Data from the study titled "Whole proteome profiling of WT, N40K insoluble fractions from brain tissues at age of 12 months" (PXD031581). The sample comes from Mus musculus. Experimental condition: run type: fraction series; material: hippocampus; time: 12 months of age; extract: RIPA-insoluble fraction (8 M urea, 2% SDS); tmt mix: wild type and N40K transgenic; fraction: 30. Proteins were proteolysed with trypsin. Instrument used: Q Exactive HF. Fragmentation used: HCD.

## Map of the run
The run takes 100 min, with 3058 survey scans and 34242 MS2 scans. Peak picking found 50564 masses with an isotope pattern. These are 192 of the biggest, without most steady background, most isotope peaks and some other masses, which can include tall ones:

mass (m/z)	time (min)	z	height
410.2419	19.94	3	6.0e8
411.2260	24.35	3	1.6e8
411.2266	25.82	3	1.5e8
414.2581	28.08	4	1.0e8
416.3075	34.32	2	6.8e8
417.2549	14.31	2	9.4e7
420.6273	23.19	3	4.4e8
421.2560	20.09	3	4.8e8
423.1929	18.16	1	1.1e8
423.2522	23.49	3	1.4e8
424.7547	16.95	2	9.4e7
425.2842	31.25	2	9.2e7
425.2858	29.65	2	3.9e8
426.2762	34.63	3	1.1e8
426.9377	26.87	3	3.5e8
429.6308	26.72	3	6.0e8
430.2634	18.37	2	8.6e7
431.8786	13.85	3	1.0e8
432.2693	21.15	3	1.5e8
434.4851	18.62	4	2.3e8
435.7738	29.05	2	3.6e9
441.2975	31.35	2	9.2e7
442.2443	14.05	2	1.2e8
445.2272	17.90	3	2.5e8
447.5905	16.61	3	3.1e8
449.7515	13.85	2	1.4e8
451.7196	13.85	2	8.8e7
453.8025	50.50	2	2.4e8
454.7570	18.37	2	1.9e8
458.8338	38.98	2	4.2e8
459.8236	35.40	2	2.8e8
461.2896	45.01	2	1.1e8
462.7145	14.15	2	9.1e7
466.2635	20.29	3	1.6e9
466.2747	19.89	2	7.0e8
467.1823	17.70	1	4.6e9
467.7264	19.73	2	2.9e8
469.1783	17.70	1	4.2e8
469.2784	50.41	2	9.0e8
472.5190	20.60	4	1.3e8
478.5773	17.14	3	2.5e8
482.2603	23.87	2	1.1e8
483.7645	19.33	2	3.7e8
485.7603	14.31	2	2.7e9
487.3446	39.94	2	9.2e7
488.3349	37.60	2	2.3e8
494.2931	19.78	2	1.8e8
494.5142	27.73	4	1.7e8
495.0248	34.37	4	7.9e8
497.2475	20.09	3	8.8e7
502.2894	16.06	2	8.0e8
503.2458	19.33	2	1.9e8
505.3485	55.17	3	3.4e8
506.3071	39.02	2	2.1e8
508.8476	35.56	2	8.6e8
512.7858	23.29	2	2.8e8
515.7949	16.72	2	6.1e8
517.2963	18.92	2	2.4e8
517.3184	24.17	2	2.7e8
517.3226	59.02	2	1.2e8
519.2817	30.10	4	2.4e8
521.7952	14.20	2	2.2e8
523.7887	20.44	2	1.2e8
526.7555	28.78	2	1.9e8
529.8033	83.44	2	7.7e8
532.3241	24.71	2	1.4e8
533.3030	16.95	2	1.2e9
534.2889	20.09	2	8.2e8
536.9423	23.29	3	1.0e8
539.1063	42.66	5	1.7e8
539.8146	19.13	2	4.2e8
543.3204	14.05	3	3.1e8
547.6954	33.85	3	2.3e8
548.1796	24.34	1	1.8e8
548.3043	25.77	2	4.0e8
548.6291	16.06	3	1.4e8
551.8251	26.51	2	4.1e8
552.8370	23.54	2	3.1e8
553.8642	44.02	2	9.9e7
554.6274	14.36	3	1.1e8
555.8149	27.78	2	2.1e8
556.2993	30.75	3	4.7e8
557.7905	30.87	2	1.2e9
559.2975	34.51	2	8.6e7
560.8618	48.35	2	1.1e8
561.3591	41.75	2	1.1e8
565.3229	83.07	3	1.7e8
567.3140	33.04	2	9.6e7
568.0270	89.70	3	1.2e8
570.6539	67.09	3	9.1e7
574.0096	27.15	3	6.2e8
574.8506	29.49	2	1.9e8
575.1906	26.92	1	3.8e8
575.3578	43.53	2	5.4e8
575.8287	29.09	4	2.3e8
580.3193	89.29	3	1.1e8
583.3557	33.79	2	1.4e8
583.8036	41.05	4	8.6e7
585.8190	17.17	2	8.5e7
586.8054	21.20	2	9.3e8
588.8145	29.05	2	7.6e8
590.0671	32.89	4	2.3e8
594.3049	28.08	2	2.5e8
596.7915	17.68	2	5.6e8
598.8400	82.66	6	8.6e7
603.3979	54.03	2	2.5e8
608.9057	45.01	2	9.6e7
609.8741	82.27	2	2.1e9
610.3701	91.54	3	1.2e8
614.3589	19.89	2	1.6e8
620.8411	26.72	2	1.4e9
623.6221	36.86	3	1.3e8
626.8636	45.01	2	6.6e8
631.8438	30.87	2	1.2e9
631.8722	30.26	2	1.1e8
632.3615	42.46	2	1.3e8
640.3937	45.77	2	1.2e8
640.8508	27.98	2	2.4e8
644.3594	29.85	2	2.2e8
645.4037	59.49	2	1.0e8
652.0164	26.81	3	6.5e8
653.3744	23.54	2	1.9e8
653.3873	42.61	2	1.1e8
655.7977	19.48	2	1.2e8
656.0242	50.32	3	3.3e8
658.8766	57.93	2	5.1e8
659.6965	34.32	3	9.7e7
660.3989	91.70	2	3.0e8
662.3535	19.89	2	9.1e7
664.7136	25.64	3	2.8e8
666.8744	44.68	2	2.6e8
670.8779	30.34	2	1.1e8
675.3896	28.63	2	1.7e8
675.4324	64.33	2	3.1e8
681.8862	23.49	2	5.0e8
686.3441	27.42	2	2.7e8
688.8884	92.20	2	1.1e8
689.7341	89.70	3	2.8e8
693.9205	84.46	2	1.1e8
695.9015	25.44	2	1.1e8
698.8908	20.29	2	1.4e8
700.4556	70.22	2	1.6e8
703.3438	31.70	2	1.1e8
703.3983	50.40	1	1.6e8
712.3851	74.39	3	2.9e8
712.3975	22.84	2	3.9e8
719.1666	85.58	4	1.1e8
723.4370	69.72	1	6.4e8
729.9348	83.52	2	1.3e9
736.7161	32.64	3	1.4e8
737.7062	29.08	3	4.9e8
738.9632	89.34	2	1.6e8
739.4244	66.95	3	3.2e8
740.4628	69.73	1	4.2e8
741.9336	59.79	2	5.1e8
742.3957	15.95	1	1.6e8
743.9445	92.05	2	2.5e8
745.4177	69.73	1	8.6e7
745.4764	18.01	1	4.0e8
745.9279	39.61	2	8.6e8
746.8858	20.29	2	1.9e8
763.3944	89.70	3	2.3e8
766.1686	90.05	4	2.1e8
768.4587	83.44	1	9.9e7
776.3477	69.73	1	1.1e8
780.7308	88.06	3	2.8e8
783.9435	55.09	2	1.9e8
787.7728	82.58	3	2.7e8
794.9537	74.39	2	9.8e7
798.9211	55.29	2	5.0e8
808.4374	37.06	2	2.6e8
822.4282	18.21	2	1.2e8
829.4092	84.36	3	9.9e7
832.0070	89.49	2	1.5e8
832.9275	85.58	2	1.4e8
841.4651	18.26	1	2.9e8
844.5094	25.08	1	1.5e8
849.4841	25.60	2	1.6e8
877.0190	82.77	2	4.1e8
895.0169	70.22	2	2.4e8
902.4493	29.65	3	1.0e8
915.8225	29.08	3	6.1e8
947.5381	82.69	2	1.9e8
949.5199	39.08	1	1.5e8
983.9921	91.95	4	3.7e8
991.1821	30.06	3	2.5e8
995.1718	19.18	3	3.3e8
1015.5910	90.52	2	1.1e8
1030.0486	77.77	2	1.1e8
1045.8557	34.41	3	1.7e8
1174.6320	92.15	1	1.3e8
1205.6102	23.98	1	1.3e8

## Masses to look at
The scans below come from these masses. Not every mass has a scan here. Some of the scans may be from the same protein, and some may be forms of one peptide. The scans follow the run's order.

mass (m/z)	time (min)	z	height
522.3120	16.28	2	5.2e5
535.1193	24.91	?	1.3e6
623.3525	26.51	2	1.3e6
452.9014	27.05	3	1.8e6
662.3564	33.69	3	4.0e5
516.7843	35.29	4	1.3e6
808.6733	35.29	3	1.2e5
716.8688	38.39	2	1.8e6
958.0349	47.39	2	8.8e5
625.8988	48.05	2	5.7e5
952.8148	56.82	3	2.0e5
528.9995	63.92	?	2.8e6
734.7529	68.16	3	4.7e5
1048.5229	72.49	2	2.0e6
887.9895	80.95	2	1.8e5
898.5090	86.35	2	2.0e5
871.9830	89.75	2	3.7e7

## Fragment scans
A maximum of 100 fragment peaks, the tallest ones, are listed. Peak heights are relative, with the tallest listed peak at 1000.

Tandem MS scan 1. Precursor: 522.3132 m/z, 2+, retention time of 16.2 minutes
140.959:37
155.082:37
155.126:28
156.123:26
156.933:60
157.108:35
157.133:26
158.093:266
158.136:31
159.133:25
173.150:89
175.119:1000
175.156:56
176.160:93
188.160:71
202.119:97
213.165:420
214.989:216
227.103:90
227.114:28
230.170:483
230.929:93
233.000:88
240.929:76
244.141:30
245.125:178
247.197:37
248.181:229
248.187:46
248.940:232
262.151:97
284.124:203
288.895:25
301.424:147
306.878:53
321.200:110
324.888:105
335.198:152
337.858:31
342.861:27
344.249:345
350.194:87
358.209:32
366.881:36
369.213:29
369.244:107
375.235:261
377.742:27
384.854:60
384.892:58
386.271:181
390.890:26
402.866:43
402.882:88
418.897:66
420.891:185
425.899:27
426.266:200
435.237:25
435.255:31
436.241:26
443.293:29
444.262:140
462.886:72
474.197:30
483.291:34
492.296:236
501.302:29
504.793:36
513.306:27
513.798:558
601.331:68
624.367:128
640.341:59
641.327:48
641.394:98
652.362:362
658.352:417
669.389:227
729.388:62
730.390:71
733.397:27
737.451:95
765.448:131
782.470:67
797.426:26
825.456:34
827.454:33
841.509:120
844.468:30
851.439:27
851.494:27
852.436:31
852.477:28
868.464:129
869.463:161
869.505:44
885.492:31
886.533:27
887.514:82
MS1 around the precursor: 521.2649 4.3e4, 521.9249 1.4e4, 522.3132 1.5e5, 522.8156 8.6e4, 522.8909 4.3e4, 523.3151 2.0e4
Annotation: 155.08 internal GP; 157.11 y1-H2O; 158.09 y1-NH3; 175.12 y1; 227.10 internal PE; 230.17 whole tag; 244.14 y2-H2O; 245.13 y2-NH3; 262.15 y2; 284.12 internal GPE; 335.20 b4^2; 358.21 y3-NH3; 375.24 y3; 386.27 b1; 426.27 b2-NH3; 435.26 b6^2; 443.29 b2; 513.31 p-H2O^2; 513.80 p-NH3^2; 601.33 y5; 640.34 y6-H2O; 641.33 y6-NH3; 641.39 a4; 652.36 b4-NH3; 658.35 y6; 669.39 b4; 765.45 b5-NH3; 782.47 b5; 841.51 a6; 851.49 b6-H2O; 852.48 b6-NH3; 869.51 b6
Peptide call: (tmt)-RGPELSR
ID confidence: firm
Also possible: none close
Protein: Dendrin (Ddn, Q80TS7)

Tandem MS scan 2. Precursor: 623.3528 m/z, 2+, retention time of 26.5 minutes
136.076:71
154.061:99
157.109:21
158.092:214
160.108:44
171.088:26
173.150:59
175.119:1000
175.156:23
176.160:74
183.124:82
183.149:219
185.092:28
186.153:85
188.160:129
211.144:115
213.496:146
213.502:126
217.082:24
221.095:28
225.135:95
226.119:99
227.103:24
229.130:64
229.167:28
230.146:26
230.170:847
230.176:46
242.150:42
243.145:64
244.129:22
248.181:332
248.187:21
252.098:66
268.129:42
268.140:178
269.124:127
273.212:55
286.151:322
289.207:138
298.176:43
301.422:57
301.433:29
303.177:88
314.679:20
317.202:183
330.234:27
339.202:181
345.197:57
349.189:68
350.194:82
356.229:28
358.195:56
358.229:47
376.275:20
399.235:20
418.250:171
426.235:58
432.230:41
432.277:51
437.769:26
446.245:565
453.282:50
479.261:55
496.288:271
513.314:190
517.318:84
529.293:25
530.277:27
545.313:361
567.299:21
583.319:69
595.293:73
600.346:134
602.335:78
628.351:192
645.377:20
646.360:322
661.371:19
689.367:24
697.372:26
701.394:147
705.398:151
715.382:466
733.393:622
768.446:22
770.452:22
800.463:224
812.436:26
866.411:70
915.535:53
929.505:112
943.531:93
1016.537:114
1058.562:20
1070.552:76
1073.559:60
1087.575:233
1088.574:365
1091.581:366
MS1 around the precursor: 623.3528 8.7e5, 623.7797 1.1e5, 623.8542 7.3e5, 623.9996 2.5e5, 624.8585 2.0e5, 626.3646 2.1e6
Annotation: 157.11 y1-H2O; 158.09 y1-NH3; 175.12 y1; 183.15 internal PI-CO; 185.09 internal SP; 211.14 internal PI; 230.17 whole tag; 242.15 internal IQ; 286.15 y2-NH3; 289.21 a1; 298.18 internal SPI; 303.18 y2; 317.20 b1; 339.20 internal PIQ; 399.24 y3-NH3; 418.25 a2; 426.24 internal SPIQ; 446.25 b2; 496.29 y4-NH3; 513.31 y4; 517.32 a3; 545.31 b3; 583.32 y5-NH3; 600.35 y5; 628.35 b4-H2O; 646.36 b4; 701.39 y6; 705.40 a5; 715.38 b5-H2O; 733.39 b5; 800.46 y7; 812.44 b6-H2O; 915.54 a7; 929.51 y8; 943.53 b7
Peptide call: (tmt)-SEVTSPIQR
ID confidence: firm
Also possible: none close
Protein: Pleckstrin homology domain containing, family A member 5 (Plekha5, E9Q6H8)

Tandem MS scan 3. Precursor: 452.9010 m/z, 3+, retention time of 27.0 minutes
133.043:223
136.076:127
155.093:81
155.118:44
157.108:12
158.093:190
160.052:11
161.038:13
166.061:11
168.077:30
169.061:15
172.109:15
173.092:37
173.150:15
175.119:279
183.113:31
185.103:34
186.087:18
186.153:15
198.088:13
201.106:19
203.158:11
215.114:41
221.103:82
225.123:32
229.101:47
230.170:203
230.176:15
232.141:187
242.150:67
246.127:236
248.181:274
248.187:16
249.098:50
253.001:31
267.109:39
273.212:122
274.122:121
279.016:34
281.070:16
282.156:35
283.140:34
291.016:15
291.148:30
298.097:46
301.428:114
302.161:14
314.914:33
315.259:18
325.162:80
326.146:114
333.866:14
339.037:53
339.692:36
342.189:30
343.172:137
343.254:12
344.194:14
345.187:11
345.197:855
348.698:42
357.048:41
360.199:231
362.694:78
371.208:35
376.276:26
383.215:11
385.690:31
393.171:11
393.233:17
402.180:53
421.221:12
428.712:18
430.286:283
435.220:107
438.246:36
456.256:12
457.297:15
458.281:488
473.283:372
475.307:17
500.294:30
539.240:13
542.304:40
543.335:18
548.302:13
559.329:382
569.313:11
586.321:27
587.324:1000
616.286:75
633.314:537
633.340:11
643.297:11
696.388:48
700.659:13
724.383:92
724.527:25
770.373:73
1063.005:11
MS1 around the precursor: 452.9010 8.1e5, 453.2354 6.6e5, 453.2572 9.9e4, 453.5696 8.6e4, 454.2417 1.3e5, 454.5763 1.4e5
Annotation: 133.04 imm. C(cam); 157.11 y1-H2O; 158.09 y1-NH3; 175.12 y1; 186.09 internal QG; 215.11 y2-NH3; 230.17 whole tag; 232.14 y2; 242.15 internal LQ; 246.13 internal C(cam)L-CO; 249.10 internal EH-H2O; 267.11 internal EH; 274.12 internal C(cam)L; 298.10 internal HC(cam); 342.19 y3-H2O; 343.17 y3-NH3; 345.20 b1; 360.20 y3; 362.69 b4^2; 385.69 y6^2; 402.18 internal C(cam)LQ; 430.29 a2; 456.26 y4-NH3; 458.28 b2; 473.28 y4; 539.24 internal HC(cam)LQ; 559.33 a3; 569.31 b3-H2O; 587.32 b3; 616.29 y5-NH3; 633.31 y5; 696.39 a4; 724.38 b4; 770.37 y6
Peptide call: (tmt)-DLEHC(cam)LQGR
ID confidence: firm
Also possible: none close
Protein: Pleckstrin homology domain-containing family H member 1 (Plekhh1, Q80TI1)

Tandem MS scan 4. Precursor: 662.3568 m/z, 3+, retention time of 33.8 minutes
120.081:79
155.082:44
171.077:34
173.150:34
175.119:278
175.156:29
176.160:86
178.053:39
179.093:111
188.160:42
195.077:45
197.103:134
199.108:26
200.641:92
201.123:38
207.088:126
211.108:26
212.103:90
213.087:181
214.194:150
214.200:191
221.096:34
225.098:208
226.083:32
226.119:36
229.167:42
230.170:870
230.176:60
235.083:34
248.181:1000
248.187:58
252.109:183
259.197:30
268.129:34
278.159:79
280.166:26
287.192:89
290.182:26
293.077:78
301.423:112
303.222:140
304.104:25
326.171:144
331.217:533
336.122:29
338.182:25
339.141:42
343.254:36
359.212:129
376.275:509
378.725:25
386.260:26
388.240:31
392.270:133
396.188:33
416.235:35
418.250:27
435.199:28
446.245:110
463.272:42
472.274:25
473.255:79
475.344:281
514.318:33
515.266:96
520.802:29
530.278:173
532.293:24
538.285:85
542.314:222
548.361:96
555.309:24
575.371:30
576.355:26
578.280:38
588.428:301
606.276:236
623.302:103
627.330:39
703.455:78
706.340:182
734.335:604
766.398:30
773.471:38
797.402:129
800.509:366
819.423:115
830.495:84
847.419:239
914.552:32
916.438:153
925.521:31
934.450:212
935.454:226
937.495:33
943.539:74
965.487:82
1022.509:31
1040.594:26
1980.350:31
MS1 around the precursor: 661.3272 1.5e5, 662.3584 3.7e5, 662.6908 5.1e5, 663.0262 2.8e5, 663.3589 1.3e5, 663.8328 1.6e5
Annotation: 230.17 whole tag; 326.17 internal PDI; 331.22 a1; 338.18 internal ISH; 339.14 internal SHN; 359.21 b1; 376.28 y1; 418.25 a2; 446.25 b2; 475.34 y2; 578.28 a3; 588.43 y3; 606.28 b3; 703.46 y4; 706.34 a4; 734.34 b4; 800.51 y5; 819.42 a5; 847.42 b5; 914.55 y6; 916.44 b6-H2O; 934.45 b6; 935.45 b6 isotope
Peptide call: (tmt)-ESC(cam)QISHNPDIVK(tmt)
ID confidence: firm
Also possible: none close
Protein: Cordon-bleu protein-like 1 (Cobll1, Q3UMF0)

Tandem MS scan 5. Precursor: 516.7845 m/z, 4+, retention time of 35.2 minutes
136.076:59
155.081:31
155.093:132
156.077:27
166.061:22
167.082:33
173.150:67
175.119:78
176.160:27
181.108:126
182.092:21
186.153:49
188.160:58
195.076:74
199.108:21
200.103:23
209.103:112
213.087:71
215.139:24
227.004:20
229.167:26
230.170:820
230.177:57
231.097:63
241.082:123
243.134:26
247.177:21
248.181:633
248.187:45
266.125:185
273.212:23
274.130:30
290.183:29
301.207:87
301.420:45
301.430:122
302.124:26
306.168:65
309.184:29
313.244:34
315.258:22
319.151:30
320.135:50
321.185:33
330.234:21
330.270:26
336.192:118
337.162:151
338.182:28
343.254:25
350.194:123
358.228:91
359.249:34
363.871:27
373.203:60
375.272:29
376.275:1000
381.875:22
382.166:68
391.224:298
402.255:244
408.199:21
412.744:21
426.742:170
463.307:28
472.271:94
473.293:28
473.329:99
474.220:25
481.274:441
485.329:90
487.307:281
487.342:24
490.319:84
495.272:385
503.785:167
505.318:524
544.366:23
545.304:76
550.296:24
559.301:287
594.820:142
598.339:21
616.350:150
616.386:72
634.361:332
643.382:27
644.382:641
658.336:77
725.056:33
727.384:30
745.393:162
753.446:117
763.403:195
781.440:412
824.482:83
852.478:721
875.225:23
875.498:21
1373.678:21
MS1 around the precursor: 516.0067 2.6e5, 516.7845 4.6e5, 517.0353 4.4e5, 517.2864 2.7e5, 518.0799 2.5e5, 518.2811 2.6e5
Annotation: 181.11 internal HA-CO; 200.10 internal QA; 209.10 internal HA; 215.14 internal TL; 230.17 whole tag; 243.13 internal LE; 266.13 internal HQ; 273.21 a1; 301.21 b1; 337.16 internal AHQ; 359.25 y1-NH3; 373.20 b8^3; 376.28 y1; 391.22 b5^2; 402.26 b2; 408.20 internal AHQA; 426.74 b6^2; 474.22 internal HAHQ; 487.31 y2-H2O; 487.34 a3; 495.27 b7^2; 505.32 y2; 550.30 b8-H2O^2; 559.30 b8^2; 594.82 b9^2; 616.35 y3-H2O; 616.39 a4; 634.36 y3; 644.38 b4; 745.39 y4-H2O; 753.45 a5; 763.40 y4; 781.44 b5; 824.48 a6; 852.48 b6
Peptide call: (tmt)-ATLEHAHQALEEEK(tmt)
ID confidence: firm
Also possible: none close
Protein: Guanylate cyclase soluble subunit alpha-1 (Gucy1a1, Q9ERL9)

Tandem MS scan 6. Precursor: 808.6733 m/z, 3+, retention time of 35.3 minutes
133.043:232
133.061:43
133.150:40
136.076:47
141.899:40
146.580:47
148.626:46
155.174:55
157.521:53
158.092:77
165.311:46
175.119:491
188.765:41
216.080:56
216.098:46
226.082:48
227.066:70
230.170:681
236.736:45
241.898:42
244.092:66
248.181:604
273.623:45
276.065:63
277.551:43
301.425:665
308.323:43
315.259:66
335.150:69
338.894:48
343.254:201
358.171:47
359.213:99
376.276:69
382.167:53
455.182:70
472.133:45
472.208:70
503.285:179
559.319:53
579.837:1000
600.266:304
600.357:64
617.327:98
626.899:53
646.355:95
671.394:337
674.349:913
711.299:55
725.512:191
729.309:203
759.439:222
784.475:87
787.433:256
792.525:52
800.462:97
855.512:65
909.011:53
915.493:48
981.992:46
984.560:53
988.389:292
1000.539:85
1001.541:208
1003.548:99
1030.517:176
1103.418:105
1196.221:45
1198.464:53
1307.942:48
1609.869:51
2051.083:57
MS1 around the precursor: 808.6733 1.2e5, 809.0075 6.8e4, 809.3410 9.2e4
Annotation: 133.04 imm. C(cam); 158.09 y1-NH3; 175.12 y1; 230.17 whole tag; 315.26 a1; 335.15 y2; 343.25 b1; 455.18 y3-NH3; 472.21 y3; 503.29 b2; 600.27 y5; 617.33 b3; 646.36 a4; 674.35 b4; 711.30 y6-H2O; 729.31 y6; 759.44 a5; 787.43 b5; 915.49 b6; 988.39 y9; 1030.52 b7; 1103.42 y10
Peptide call: (tmt)-LC(cam)NGIQDC(cam)MDGSDEGAHC(cam)R
ID confidence: firm
Also possible: none close
Protein: Prolow-density lipoprotein receptor-related protein 1 (Lrp1, Q91ZX7)

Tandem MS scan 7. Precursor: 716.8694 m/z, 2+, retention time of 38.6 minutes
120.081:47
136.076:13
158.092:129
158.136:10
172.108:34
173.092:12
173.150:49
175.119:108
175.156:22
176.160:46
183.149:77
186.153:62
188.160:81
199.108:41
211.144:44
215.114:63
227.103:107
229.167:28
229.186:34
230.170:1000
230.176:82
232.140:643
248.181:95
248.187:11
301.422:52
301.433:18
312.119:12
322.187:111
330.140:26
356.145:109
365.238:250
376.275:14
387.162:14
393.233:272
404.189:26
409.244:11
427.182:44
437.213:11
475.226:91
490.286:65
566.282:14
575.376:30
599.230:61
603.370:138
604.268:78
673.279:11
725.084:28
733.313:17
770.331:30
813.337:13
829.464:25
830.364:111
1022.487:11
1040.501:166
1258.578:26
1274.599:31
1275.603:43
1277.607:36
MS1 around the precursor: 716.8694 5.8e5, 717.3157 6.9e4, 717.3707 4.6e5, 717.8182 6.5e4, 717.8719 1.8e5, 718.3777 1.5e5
Annotation: 136.08 imm. Y; 158.09 y1-NH3; 175.12 y1; 183.15 internal PL-CO; 199.11 internal PE-CO; 211.14 internal PL; 215.11 y2-NH3; 227.10 internal PE; 230.17 whole tag; 232.14 y2; 330.14 y3-NH3; 356.15 internal PEE; 365.24 a1; 387.16 y4-NH3; 393.23 b1; 404.19 y4; 427.18 internal PEEA; 475.23 y5; 490.29 b2; 566.28 internal PLPEE; 575.38 a3; 599.23 internal PEEAGD; 603.37 b3; 604.27 y6; 733.31 y7; 813.34 y8-NH3; 829.46 b5; 830.36 y8; 1022.49 y10-H2O; 1040.50 y10
Peptide call: (tmt)-YPLPEEAGDGR
ID confidence: firm
Also possible: none close
Protein: Neuronal tyrosine-phosphorylated phosphoinositide-3-kinase adapter 1 (Nyap1, Q6PFX7)

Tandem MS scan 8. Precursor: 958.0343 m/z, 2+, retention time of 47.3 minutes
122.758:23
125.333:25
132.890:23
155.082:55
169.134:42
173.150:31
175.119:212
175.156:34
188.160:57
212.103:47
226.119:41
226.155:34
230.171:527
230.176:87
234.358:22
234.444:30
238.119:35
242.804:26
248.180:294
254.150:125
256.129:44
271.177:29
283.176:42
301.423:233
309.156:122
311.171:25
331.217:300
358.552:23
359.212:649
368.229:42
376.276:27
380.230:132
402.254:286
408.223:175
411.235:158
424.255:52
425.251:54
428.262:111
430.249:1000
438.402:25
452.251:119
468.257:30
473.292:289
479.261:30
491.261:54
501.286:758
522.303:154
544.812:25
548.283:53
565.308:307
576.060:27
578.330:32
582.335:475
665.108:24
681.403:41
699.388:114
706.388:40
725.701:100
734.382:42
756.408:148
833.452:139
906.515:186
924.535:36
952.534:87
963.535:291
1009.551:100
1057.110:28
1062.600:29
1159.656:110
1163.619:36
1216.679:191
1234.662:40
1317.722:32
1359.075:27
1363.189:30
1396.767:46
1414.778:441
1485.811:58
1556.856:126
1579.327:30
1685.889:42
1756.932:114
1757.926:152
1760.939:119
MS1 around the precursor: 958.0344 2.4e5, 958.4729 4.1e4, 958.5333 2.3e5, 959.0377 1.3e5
Annotation: 155.08 internal GP; 175.12 y1; 212.10 internal GPG; 226.12 internal PGA; 230.17 whole tag; 238.12 internal PTG-H2O; 254.15 internal GPV; 256.13 internal PTG; 309.16 internal PGPG; 311.17 internal GPVG; 331.22 a1; 359.21 b1; 402.25 a2; 408.22 internal PVGPG; 411.24 y4-NH3; 428.26 y4; 430.25 b2; 452.25 internal PTGPV; 468.26 y5-NH3; 473.29 a3; 479.26 internal PVGPGA; 501.29 b3; 565.31 y6-NH3; 582.34 y6; 681.40 y7; 699.39 b5; 756.41 b6; 906.52 y10; 924.54 a8; 952.53 b8; 963.54 y11; 1009.55 b9; 1062.60 y12; 1159.66 y13; 1163.62 b11; 1216.68 y14; 1234.66 b12; 1317.72 y15; 1396.77 y16-H2O; 1414.78 y16; 1485.81 y17; 1556.86 y18
Peptide call: (tmt)-EAAPTGPVGPGAVPGPGVR
ID confidence: firm
Also possible: none close
Protein: Neuronal tyrosine-phosphorylated phosphoinositide-3-kinase adapter 1 (Nyap1, Q6PFX7)

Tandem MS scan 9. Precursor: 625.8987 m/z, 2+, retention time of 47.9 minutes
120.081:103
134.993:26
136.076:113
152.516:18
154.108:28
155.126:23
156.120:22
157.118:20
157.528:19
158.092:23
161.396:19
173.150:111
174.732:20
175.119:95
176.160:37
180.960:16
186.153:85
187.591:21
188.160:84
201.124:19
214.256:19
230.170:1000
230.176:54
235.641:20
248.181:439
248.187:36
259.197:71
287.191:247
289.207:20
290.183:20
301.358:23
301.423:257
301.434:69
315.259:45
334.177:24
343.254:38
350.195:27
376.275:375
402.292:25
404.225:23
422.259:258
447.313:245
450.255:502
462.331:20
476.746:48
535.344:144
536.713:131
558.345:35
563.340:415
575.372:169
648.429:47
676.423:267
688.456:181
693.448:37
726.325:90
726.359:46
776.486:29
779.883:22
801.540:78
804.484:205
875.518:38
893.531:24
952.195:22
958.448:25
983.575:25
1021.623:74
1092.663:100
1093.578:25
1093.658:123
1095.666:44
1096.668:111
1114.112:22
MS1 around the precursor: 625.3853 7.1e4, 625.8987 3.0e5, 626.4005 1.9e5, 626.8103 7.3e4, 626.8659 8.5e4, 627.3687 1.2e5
Annotation: 136.08 imm. Y; 230.17 whole tag; 259.20 a1; 287.19 b1; 376.28 y1; 422.26 a2; 447.31 y2; 450.26 b2; 535.34 a3; 558.35 y3-NH3; 563.34 b3; 575.37 y3; 648.43 a4; 676.42 b4; 688.46 y4; 776.49 a5; 801.54 y5; 804.48 b5; 875.52 b6
Peptide call: (tmt)-GYILQAK(tmt)
ID confidence: firm
Also possible: none close
Protein: Glutamate--cysteine ligase regulatory subunit (Gclm, O09172)

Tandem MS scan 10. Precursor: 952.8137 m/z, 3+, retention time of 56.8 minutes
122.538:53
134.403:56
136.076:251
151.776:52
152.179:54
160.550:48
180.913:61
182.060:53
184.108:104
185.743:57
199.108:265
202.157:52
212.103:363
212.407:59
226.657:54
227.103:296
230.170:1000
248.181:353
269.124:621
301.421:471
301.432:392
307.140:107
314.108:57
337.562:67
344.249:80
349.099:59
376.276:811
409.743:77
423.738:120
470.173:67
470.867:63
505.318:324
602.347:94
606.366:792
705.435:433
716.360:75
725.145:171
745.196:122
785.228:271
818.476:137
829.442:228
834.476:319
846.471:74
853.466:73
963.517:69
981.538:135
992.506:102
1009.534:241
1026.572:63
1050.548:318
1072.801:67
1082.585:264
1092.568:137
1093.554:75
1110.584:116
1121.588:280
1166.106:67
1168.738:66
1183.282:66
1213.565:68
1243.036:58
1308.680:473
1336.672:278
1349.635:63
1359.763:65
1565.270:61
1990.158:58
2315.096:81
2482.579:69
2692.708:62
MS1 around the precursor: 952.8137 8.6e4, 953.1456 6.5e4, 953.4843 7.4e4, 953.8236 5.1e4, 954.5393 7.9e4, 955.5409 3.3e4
Annotation: 136.08 imm. Y; 184.11 internal PN-CO; 199.11 internal TP; 212.10 internal PN; 227.10 internal PE; 230.17 whole tag; 269.12 internal PNG; 376.28 y1; 423.74 b5^2; 505.32 y2; 602.35 b3; 606.37 y3; 705.44 y4; 716.36 b4-NH3; 818.48 a5; 829.44 b5-NH3; 834.48 y5; 846.47 b5; 963.52 y6; 981.54 a6; 992.51 b6-NH3; 1009.53 b6; 1050.55 y7; 1082.59 a7; 1092.57 b7-H2O; 1093.55 b7-NH3; 1110.58 b7; 1121.59 y8; 1308.68 a9; 1336.67 b9
Peptide call: (tmt)-RSEMLYTPEPNGMASEEVTEK(tmt)
ID confidence: firm
Also possible: none close
Protein: Pleckstrin homology domain containing, family A member 5 (Plekha5, E9Q6H8)

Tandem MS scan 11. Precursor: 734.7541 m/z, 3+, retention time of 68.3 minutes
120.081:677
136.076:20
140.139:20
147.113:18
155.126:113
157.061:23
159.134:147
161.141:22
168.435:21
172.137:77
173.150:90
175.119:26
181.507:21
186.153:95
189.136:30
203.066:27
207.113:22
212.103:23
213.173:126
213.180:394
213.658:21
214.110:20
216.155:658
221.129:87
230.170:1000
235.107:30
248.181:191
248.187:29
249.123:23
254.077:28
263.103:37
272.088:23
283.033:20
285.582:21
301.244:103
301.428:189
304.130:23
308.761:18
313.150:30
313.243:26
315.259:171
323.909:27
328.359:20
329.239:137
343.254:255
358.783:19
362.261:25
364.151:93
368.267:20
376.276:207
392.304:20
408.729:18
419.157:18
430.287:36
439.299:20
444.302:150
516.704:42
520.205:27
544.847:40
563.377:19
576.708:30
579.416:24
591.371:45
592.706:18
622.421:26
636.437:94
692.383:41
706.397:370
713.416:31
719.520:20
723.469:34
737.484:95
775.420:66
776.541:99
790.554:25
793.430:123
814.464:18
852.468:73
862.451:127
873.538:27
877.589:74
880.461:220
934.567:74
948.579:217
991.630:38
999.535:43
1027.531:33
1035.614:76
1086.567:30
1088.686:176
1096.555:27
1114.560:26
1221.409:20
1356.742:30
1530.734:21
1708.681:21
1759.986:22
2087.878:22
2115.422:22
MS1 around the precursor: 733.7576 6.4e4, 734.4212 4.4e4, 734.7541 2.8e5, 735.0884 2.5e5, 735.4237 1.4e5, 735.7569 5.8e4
Annotation: 120.08 imm. F; 230.17 whole tag; 315.26 a1; 343.25 b1; 364.15 internal TFD; 376.28 y1; 439.30 y4^2; 444.30 b2; 544.85 y6^2; 563.38 a3; 591.37 b3; 706.40 b4; 713.42 internal PNSGK(tmt); 775.42 b5-H2O; 790.55 y3; 793.43 b5; 852.47 a6; 862.45 b6-H2O; 877.59 y4; 880.46 b6; 991.63 y5; 999.54 a7; 1027.53 b7; 1086.57 a8; 1088.69 y6; 1096.56 b8-H2O; 1114.56 b8
Peptide call: (tmt)-LTFDSSFSPNSGK(tmt)K(tmt)
ID confidence: fair
Also possible: none close

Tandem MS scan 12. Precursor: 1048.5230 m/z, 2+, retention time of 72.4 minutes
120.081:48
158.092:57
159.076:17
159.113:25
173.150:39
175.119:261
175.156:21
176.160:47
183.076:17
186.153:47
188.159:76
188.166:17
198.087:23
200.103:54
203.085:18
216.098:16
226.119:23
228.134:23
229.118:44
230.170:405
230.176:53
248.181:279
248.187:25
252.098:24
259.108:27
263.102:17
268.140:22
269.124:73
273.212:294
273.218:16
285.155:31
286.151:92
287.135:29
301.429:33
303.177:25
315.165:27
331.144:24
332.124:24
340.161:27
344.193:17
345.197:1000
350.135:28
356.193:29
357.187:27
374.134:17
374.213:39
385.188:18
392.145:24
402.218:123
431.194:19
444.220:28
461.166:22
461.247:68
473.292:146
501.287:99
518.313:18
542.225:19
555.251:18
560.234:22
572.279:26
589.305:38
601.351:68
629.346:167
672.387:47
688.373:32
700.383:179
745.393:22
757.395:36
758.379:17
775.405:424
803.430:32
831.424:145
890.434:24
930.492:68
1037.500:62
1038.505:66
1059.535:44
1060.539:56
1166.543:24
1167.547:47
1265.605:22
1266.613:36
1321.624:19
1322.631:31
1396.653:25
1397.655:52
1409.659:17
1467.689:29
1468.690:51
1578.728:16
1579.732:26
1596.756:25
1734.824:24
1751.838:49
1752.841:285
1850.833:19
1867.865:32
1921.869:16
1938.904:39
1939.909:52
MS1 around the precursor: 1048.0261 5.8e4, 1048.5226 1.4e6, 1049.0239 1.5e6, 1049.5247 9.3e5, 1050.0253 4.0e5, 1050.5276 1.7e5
Annotation: 120.08 imm. F; 158.09 y1-NH3; 159.08 internal SA; 175.12 y1; 198.09 internal QS-H2O; 200.10 internal QA; 203.09 internal AM; 216.10 internal QS; 228.13 internal VQ; 229.12 internal VE; 230.17 whole tag; 263.10 internal FD; 269.12 internal QSA-H2O; 285.16 internal GVQ; 286.15 y2-NH3; 287.14 internal QSA; 303.18 y2; 315.17 internal SVQ; 331.14 internal QAM; 332.12 internal FDS-H2O; 345.20 b1; 350.14 internal FDS; 356.19 internal GVQA; 357.19 y3-NH3; 374.13 internal EFD-H2O; 374.21 y3; 385.19 b2-NH3; 392.15 internal EFD; 402.22 b2; 431.19 internal AMVE; 444.22 y4-NH3; 461.25 y4; 473.29 a3; 501.29 b3; 572.28 y5-NH3; 589.31 y5; 601.35 a4; 629.35 b4; 672.39 a5; 688.37 y6; 700.38 b5; 757.40 y7-H2O; 758.38 y7-NH3; 775.41 y7; 803.43 a6; 831.42 b6; 890.43 y8; 930.49 b7; 1037.50 y9; 1038.51 y9 isotope; 1059.54 b8; 1060.54 b8 isotope; 1166.54 y10; 1265.61 y11; 1321.62 b10; 1322.63 b10 isotope; 1396.65 y12; 1467.69 y13; 1578.73 y14-NH3; 1579.73 y14-NH3 isotope; 1734.82 y16-NH3; 1751.84 y16
Peptide call: (tmt)-N(deam)GVQAMVEFDSVQSAQR
ID confidence: firm
Also possible: none close
Protein: Heterogeneous nuclear ribonucleoprotein L (Hnrnpl, Q8R081)

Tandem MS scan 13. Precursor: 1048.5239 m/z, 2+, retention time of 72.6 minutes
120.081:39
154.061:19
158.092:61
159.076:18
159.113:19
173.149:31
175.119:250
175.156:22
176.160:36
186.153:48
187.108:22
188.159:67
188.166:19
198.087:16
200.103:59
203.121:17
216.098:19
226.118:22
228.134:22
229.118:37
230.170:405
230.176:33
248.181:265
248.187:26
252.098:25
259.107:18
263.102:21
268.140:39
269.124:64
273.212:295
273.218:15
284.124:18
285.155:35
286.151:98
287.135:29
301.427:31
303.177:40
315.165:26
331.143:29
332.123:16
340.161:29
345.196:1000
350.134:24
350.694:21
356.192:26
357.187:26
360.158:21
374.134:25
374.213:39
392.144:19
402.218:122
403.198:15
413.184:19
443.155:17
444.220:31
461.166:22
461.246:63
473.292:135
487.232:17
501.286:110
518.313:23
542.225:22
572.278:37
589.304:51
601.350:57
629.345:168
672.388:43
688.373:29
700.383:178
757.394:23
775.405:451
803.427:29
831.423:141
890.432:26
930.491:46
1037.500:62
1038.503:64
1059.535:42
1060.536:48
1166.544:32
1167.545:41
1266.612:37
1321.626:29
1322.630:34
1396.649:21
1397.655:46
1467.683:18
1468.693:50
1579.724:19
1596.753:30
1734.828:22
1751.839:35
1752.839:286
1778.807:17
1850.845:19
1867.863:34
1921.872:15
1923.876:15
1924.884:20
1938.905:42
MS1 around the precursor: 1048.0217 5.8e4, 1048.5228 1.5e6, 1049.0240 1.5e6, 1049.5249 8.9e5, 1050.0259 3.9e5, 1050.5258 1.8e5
The same precursor as scan 12 and at about the same time. Recurring here: scan 12's y6, y7, y8, y9, y10, y12, y13 and y16.
Annotation: 120.08 imm. F; 158.09 y1-NH3; 159.08 internal SA; 159.11 internal SV-CO; 175.12 y1; 187.11 internal SV; 198.09 internal QS-H2O; 200.10 internal QA; 216.10 internal QS; 228.13 internal VQ; 229.12 internal VE; 230.17 whole tag; 263.10 internal FD; 269.12 internal QSA-H2O; 285.16 internal GVQ; 286.15 y2-NH3; 287.14 internal QSA; 303.18 y2; 315.17 internal SVQ; 331.14 internal QAM; 332.12 internal FDS-H2O; 345.20 b1; 350.13 internal FDS; 356.19 internal GVQA; 357.19 y3-NH3; 360.16 internal MVE; 374.13 internal EFD-H2O; 374.21 y3; 392.14 internal EFD; 402.22 b2; 444.22 y4-NH3; 461.25 y4; 473.29 a3; 501.29 b3; 572.28 y5-NH3; 589.30 y5; 601.35 a4; 629.35 b4; 672.39 a5; 688.37 y6; 700.38 b5; 757.39 y7-H2O; 775.41 y7; 803.43 a6; 831.42 b6; 890.43 y8; 930.49 b7; 1037.50 y9; 1038.50 y9 isotope; 1059.54 b8; 1060.54 b8 isotope; 1166.54 y10; 1167.55 y10 isotope; 1321.63 b10; 1322.63 b10 isotope; 1396.65 y12; 1467.68 y13; 1751.84 y16
Peptide call: (tmt)-N(deam)GVQAMVEFDSVQSAQR
ID confidence: firm
Also possible: none close
Protein: Heterogeneous nuclear ribonucleoprotein L (Hnrnpl, Q8R081)

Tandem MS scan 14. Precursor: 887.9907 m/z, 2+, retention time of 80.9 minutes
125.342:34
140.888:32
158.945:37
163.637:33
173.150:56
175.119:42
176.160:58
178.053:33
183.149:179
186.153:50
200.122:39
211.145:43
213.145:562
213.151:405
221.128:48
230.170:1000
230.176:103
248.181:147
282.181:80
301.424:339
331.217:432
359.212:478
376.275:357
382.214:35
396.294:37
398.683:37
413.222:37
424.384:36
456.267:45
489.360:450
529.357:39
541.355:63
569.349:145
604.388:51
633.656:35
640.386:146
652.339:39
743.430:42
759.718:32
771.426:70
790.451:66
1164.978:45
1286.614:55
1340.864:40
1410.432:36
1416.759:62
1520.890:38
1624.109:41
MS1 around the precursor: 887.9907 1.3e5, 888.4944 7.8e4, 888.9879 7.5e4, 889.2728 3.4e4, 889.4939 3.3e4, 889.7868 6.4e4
Annotation: 230.17 whole tag; 282.18 internal PLA; 331.22 a1; 359.21 b1; 376.28 y1; 413.22 internal PLAM; 456.27 b2; 489.36 y2; 541.36 a3; 569.35 b3; 604.39 y3; 640.39 b4; 743.43 a5; 771.43 b5; 790.45 y5; 1286.61 b10; 1416.76 y11
Peptide call: (tmt)-EPLAMDVGEDLK(tmt)
ID confidence: firm
Also possible: none close
Protein: Spermatogenesis-associated protein 2 (Spata2, Q8K004)

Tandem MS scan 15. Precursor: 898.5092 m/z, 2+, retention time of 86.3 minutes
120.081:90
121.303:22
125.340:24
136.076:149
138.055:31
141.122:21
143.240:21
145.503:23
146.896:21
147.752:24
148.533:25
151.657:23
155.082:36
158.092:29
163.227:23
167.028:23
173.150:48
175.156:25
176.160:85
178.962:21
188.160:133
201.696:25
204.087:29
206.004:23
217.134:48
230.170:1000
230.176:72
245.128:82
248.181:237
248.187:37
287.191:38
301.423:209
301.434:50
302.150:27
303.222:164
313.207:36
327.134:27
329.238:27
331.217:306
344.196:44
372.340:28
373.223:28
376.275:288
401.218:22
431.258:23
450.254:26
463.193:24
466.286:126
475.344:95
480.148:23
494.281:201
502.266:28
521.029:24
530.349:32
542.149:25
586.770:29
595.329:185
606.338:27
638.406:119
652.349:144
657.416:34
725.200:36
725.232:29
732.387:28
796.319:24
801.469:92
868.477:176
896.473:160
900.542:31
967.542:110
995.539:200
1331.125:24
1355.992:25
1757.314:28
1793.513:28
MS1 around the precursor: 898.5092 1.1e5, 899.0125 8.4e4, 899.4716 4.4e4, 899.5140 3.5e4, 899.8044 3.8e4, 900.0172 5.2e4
Annotation: 120.08 imm. F; 136.08 imm. Y; 230.17 whole tag; 302.15 internal GPF; 303.22 a1; 331.22 b1; 344.20 internal PFV; 376.28 y1; 401.22 internal GPFV; 466.29 a2; 475.34 y2; 494.28 b2; 595.33 b3; 638.41 y3; 652.35 b4; 801.47 y4; 868.48 a6; 896.47 b6; 900.54 y5; 967.54 a7; 995.54 b7
Peptide call: (tmt)-TYTGPFVYYVK(tmt)
ID confidence: firm
Also possible: none close
Protein: Spermatogenesis-associated protein 2 (Spata2, Q8K004)

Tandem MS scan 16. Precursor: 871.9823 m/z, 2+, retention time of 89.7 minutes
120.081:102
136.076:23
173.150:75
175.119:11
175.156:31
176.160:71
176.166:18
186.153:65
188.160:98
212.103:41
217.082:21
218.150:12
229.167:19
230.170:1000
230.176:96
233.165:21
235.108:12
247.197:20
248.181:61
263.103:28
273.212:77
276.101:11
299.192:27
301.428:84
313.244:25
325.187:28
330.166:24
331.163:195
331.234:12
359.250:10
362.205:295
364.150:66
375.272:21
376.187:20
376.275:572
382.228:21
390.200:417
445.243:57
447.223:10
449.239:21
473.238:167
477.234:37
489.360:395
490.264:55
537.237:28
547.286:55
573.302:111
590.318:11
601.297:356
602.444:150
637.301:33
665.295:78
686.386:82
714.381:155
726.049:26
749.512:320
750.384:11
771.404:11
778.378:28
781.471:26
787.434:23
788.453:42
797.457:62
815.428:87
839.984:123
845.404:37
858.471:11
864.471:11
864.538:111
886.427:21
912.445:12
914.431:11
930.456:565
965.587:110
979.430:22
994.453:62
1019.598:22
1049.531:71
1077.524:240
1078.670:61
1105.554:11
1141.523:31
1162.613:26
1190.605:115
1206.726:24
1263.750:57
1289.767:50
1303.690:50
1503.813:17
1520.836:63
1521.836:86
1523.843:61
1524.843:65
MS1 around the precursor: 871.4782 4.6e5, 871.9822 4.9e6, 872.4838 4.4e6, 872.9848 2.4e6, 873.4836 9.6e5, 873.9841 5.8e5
Annotation: 120.08 imm. F; 230.17 whole tag; 330.17 internal LTD; 359.25 y1-NH3; 362.21 a1; 364.15 internal TDF; 376.19 internal DFI; 376.28 y1; 390.20 b1; 473.24 b2-CH4SO; 477.23 internal LTDF; 489.36 y2; 537.24 b2; 601.30 b3-CH4SO; 602.44 y3; 637.30 a3; 665.30 b3; 714.38 b4-CH4SO; 749.51 y4; 750.38 a4; 778.38 b4; 815.43 b5-CH4SO; 839.98 p-CH4SO^2; 864.54 y5; 930.46 b6-CH4SO; 965.59 y6; 994.45 b6; 1077.52 b7-CH4SO; 1078.67 y7; 1141.52 b7; 1190.61 b8-CH4SO; 1206.73 y8; 1289.77 y9-CH4SO; 1303.69 b9-CH4SO
Peptide call: (tmt)-C(cam)M(ox)QLTDFILK(tmt)
ID confidence: firm
Also possible: none close
Protein: Large ribosomal subunit protein eL14 (Rpl14, Q9CR57)

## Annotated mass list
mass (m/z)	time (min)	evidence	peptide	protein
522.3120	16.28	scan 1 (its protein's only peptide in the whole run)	(tmt)-RGPELSR	Ddn (rests on one peptide)
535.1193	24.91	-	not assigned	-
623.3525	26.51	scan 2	(tmt)-SEVTSPIQR	Plekha5
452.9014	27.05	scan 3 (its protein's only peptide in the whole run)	(tmt)-DLEHC(cam)LQGR	Plekhh1 (rests on one peptide)
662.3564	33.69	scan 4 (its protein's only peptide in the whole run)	(tmt)-ESC(cam)QISHNPDIVK(tmt)	Cobll1 (rests on one peptide)
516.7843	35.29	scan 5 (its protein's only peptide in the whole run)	(tmt)-ATLEHAHQALEEEK(tmt)	Gucy1a1 (rests on one peptide)
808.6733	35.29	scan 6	(tmt)-LC(cam)NGIQDC(cam)MDGSDEGAHC(cam)R	Lrp1
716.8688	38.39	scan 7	(tmt)-YPLPEEAGDGR	Nyap1
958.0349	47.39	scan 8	(tmt)-EAAPTGPVGPGAVPGPGVR	Nyap1
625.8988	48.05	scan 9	(tmt)-GYILQAK(tmt)	Gclm
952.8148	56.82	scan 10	(tmt)-RSEMLYTPEPNGMASEEVTEK(tmt)	Plekha5
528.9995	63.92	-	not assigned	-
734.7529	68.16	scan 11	(tmt)-LTFDSSFSPNSGK(tmt)K(tmt) (uncertain)	-
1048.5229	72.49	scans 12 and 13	(tmt)-N(deam)GVQAMVEFDSVQSAQR	Hnrnpl
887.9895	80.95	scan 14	(tmt)-EPLAMDVGEDLK(tmt)	Spata2
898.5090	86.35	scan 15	(tmt)-TYTGPFVYYVK(tmt)	Spata2
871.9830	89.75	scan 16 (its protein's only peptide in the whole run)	(tmt)-C(cam)M(ox)QLTDFILK(tmt)	Rpl14 (rests on one peptide)

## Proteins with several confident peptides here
- Scans 2 and 10: 2 peptides of Pleckstrin homology domain containing, family A member 5 (Plekha5, E9Q6H8). These scans cover residues 570-578 and 1159-1179 of its 1269 residues.
- Scans 7 and 8: 2 peptides of Neuronal tyrosine-phosphorylated phosphoinositide-3-kinase adapter 1 (Nyap1, Q6PFX7). These scans cover residues 27-45 and 262-272 of its 833 residues.
- Scans 14 and 15: 2 peptides of Spermatogenesis-associated protein 2 (Spata2, Q8K004). These scans cover residues 107-117 and 271-282 of its 515 residues.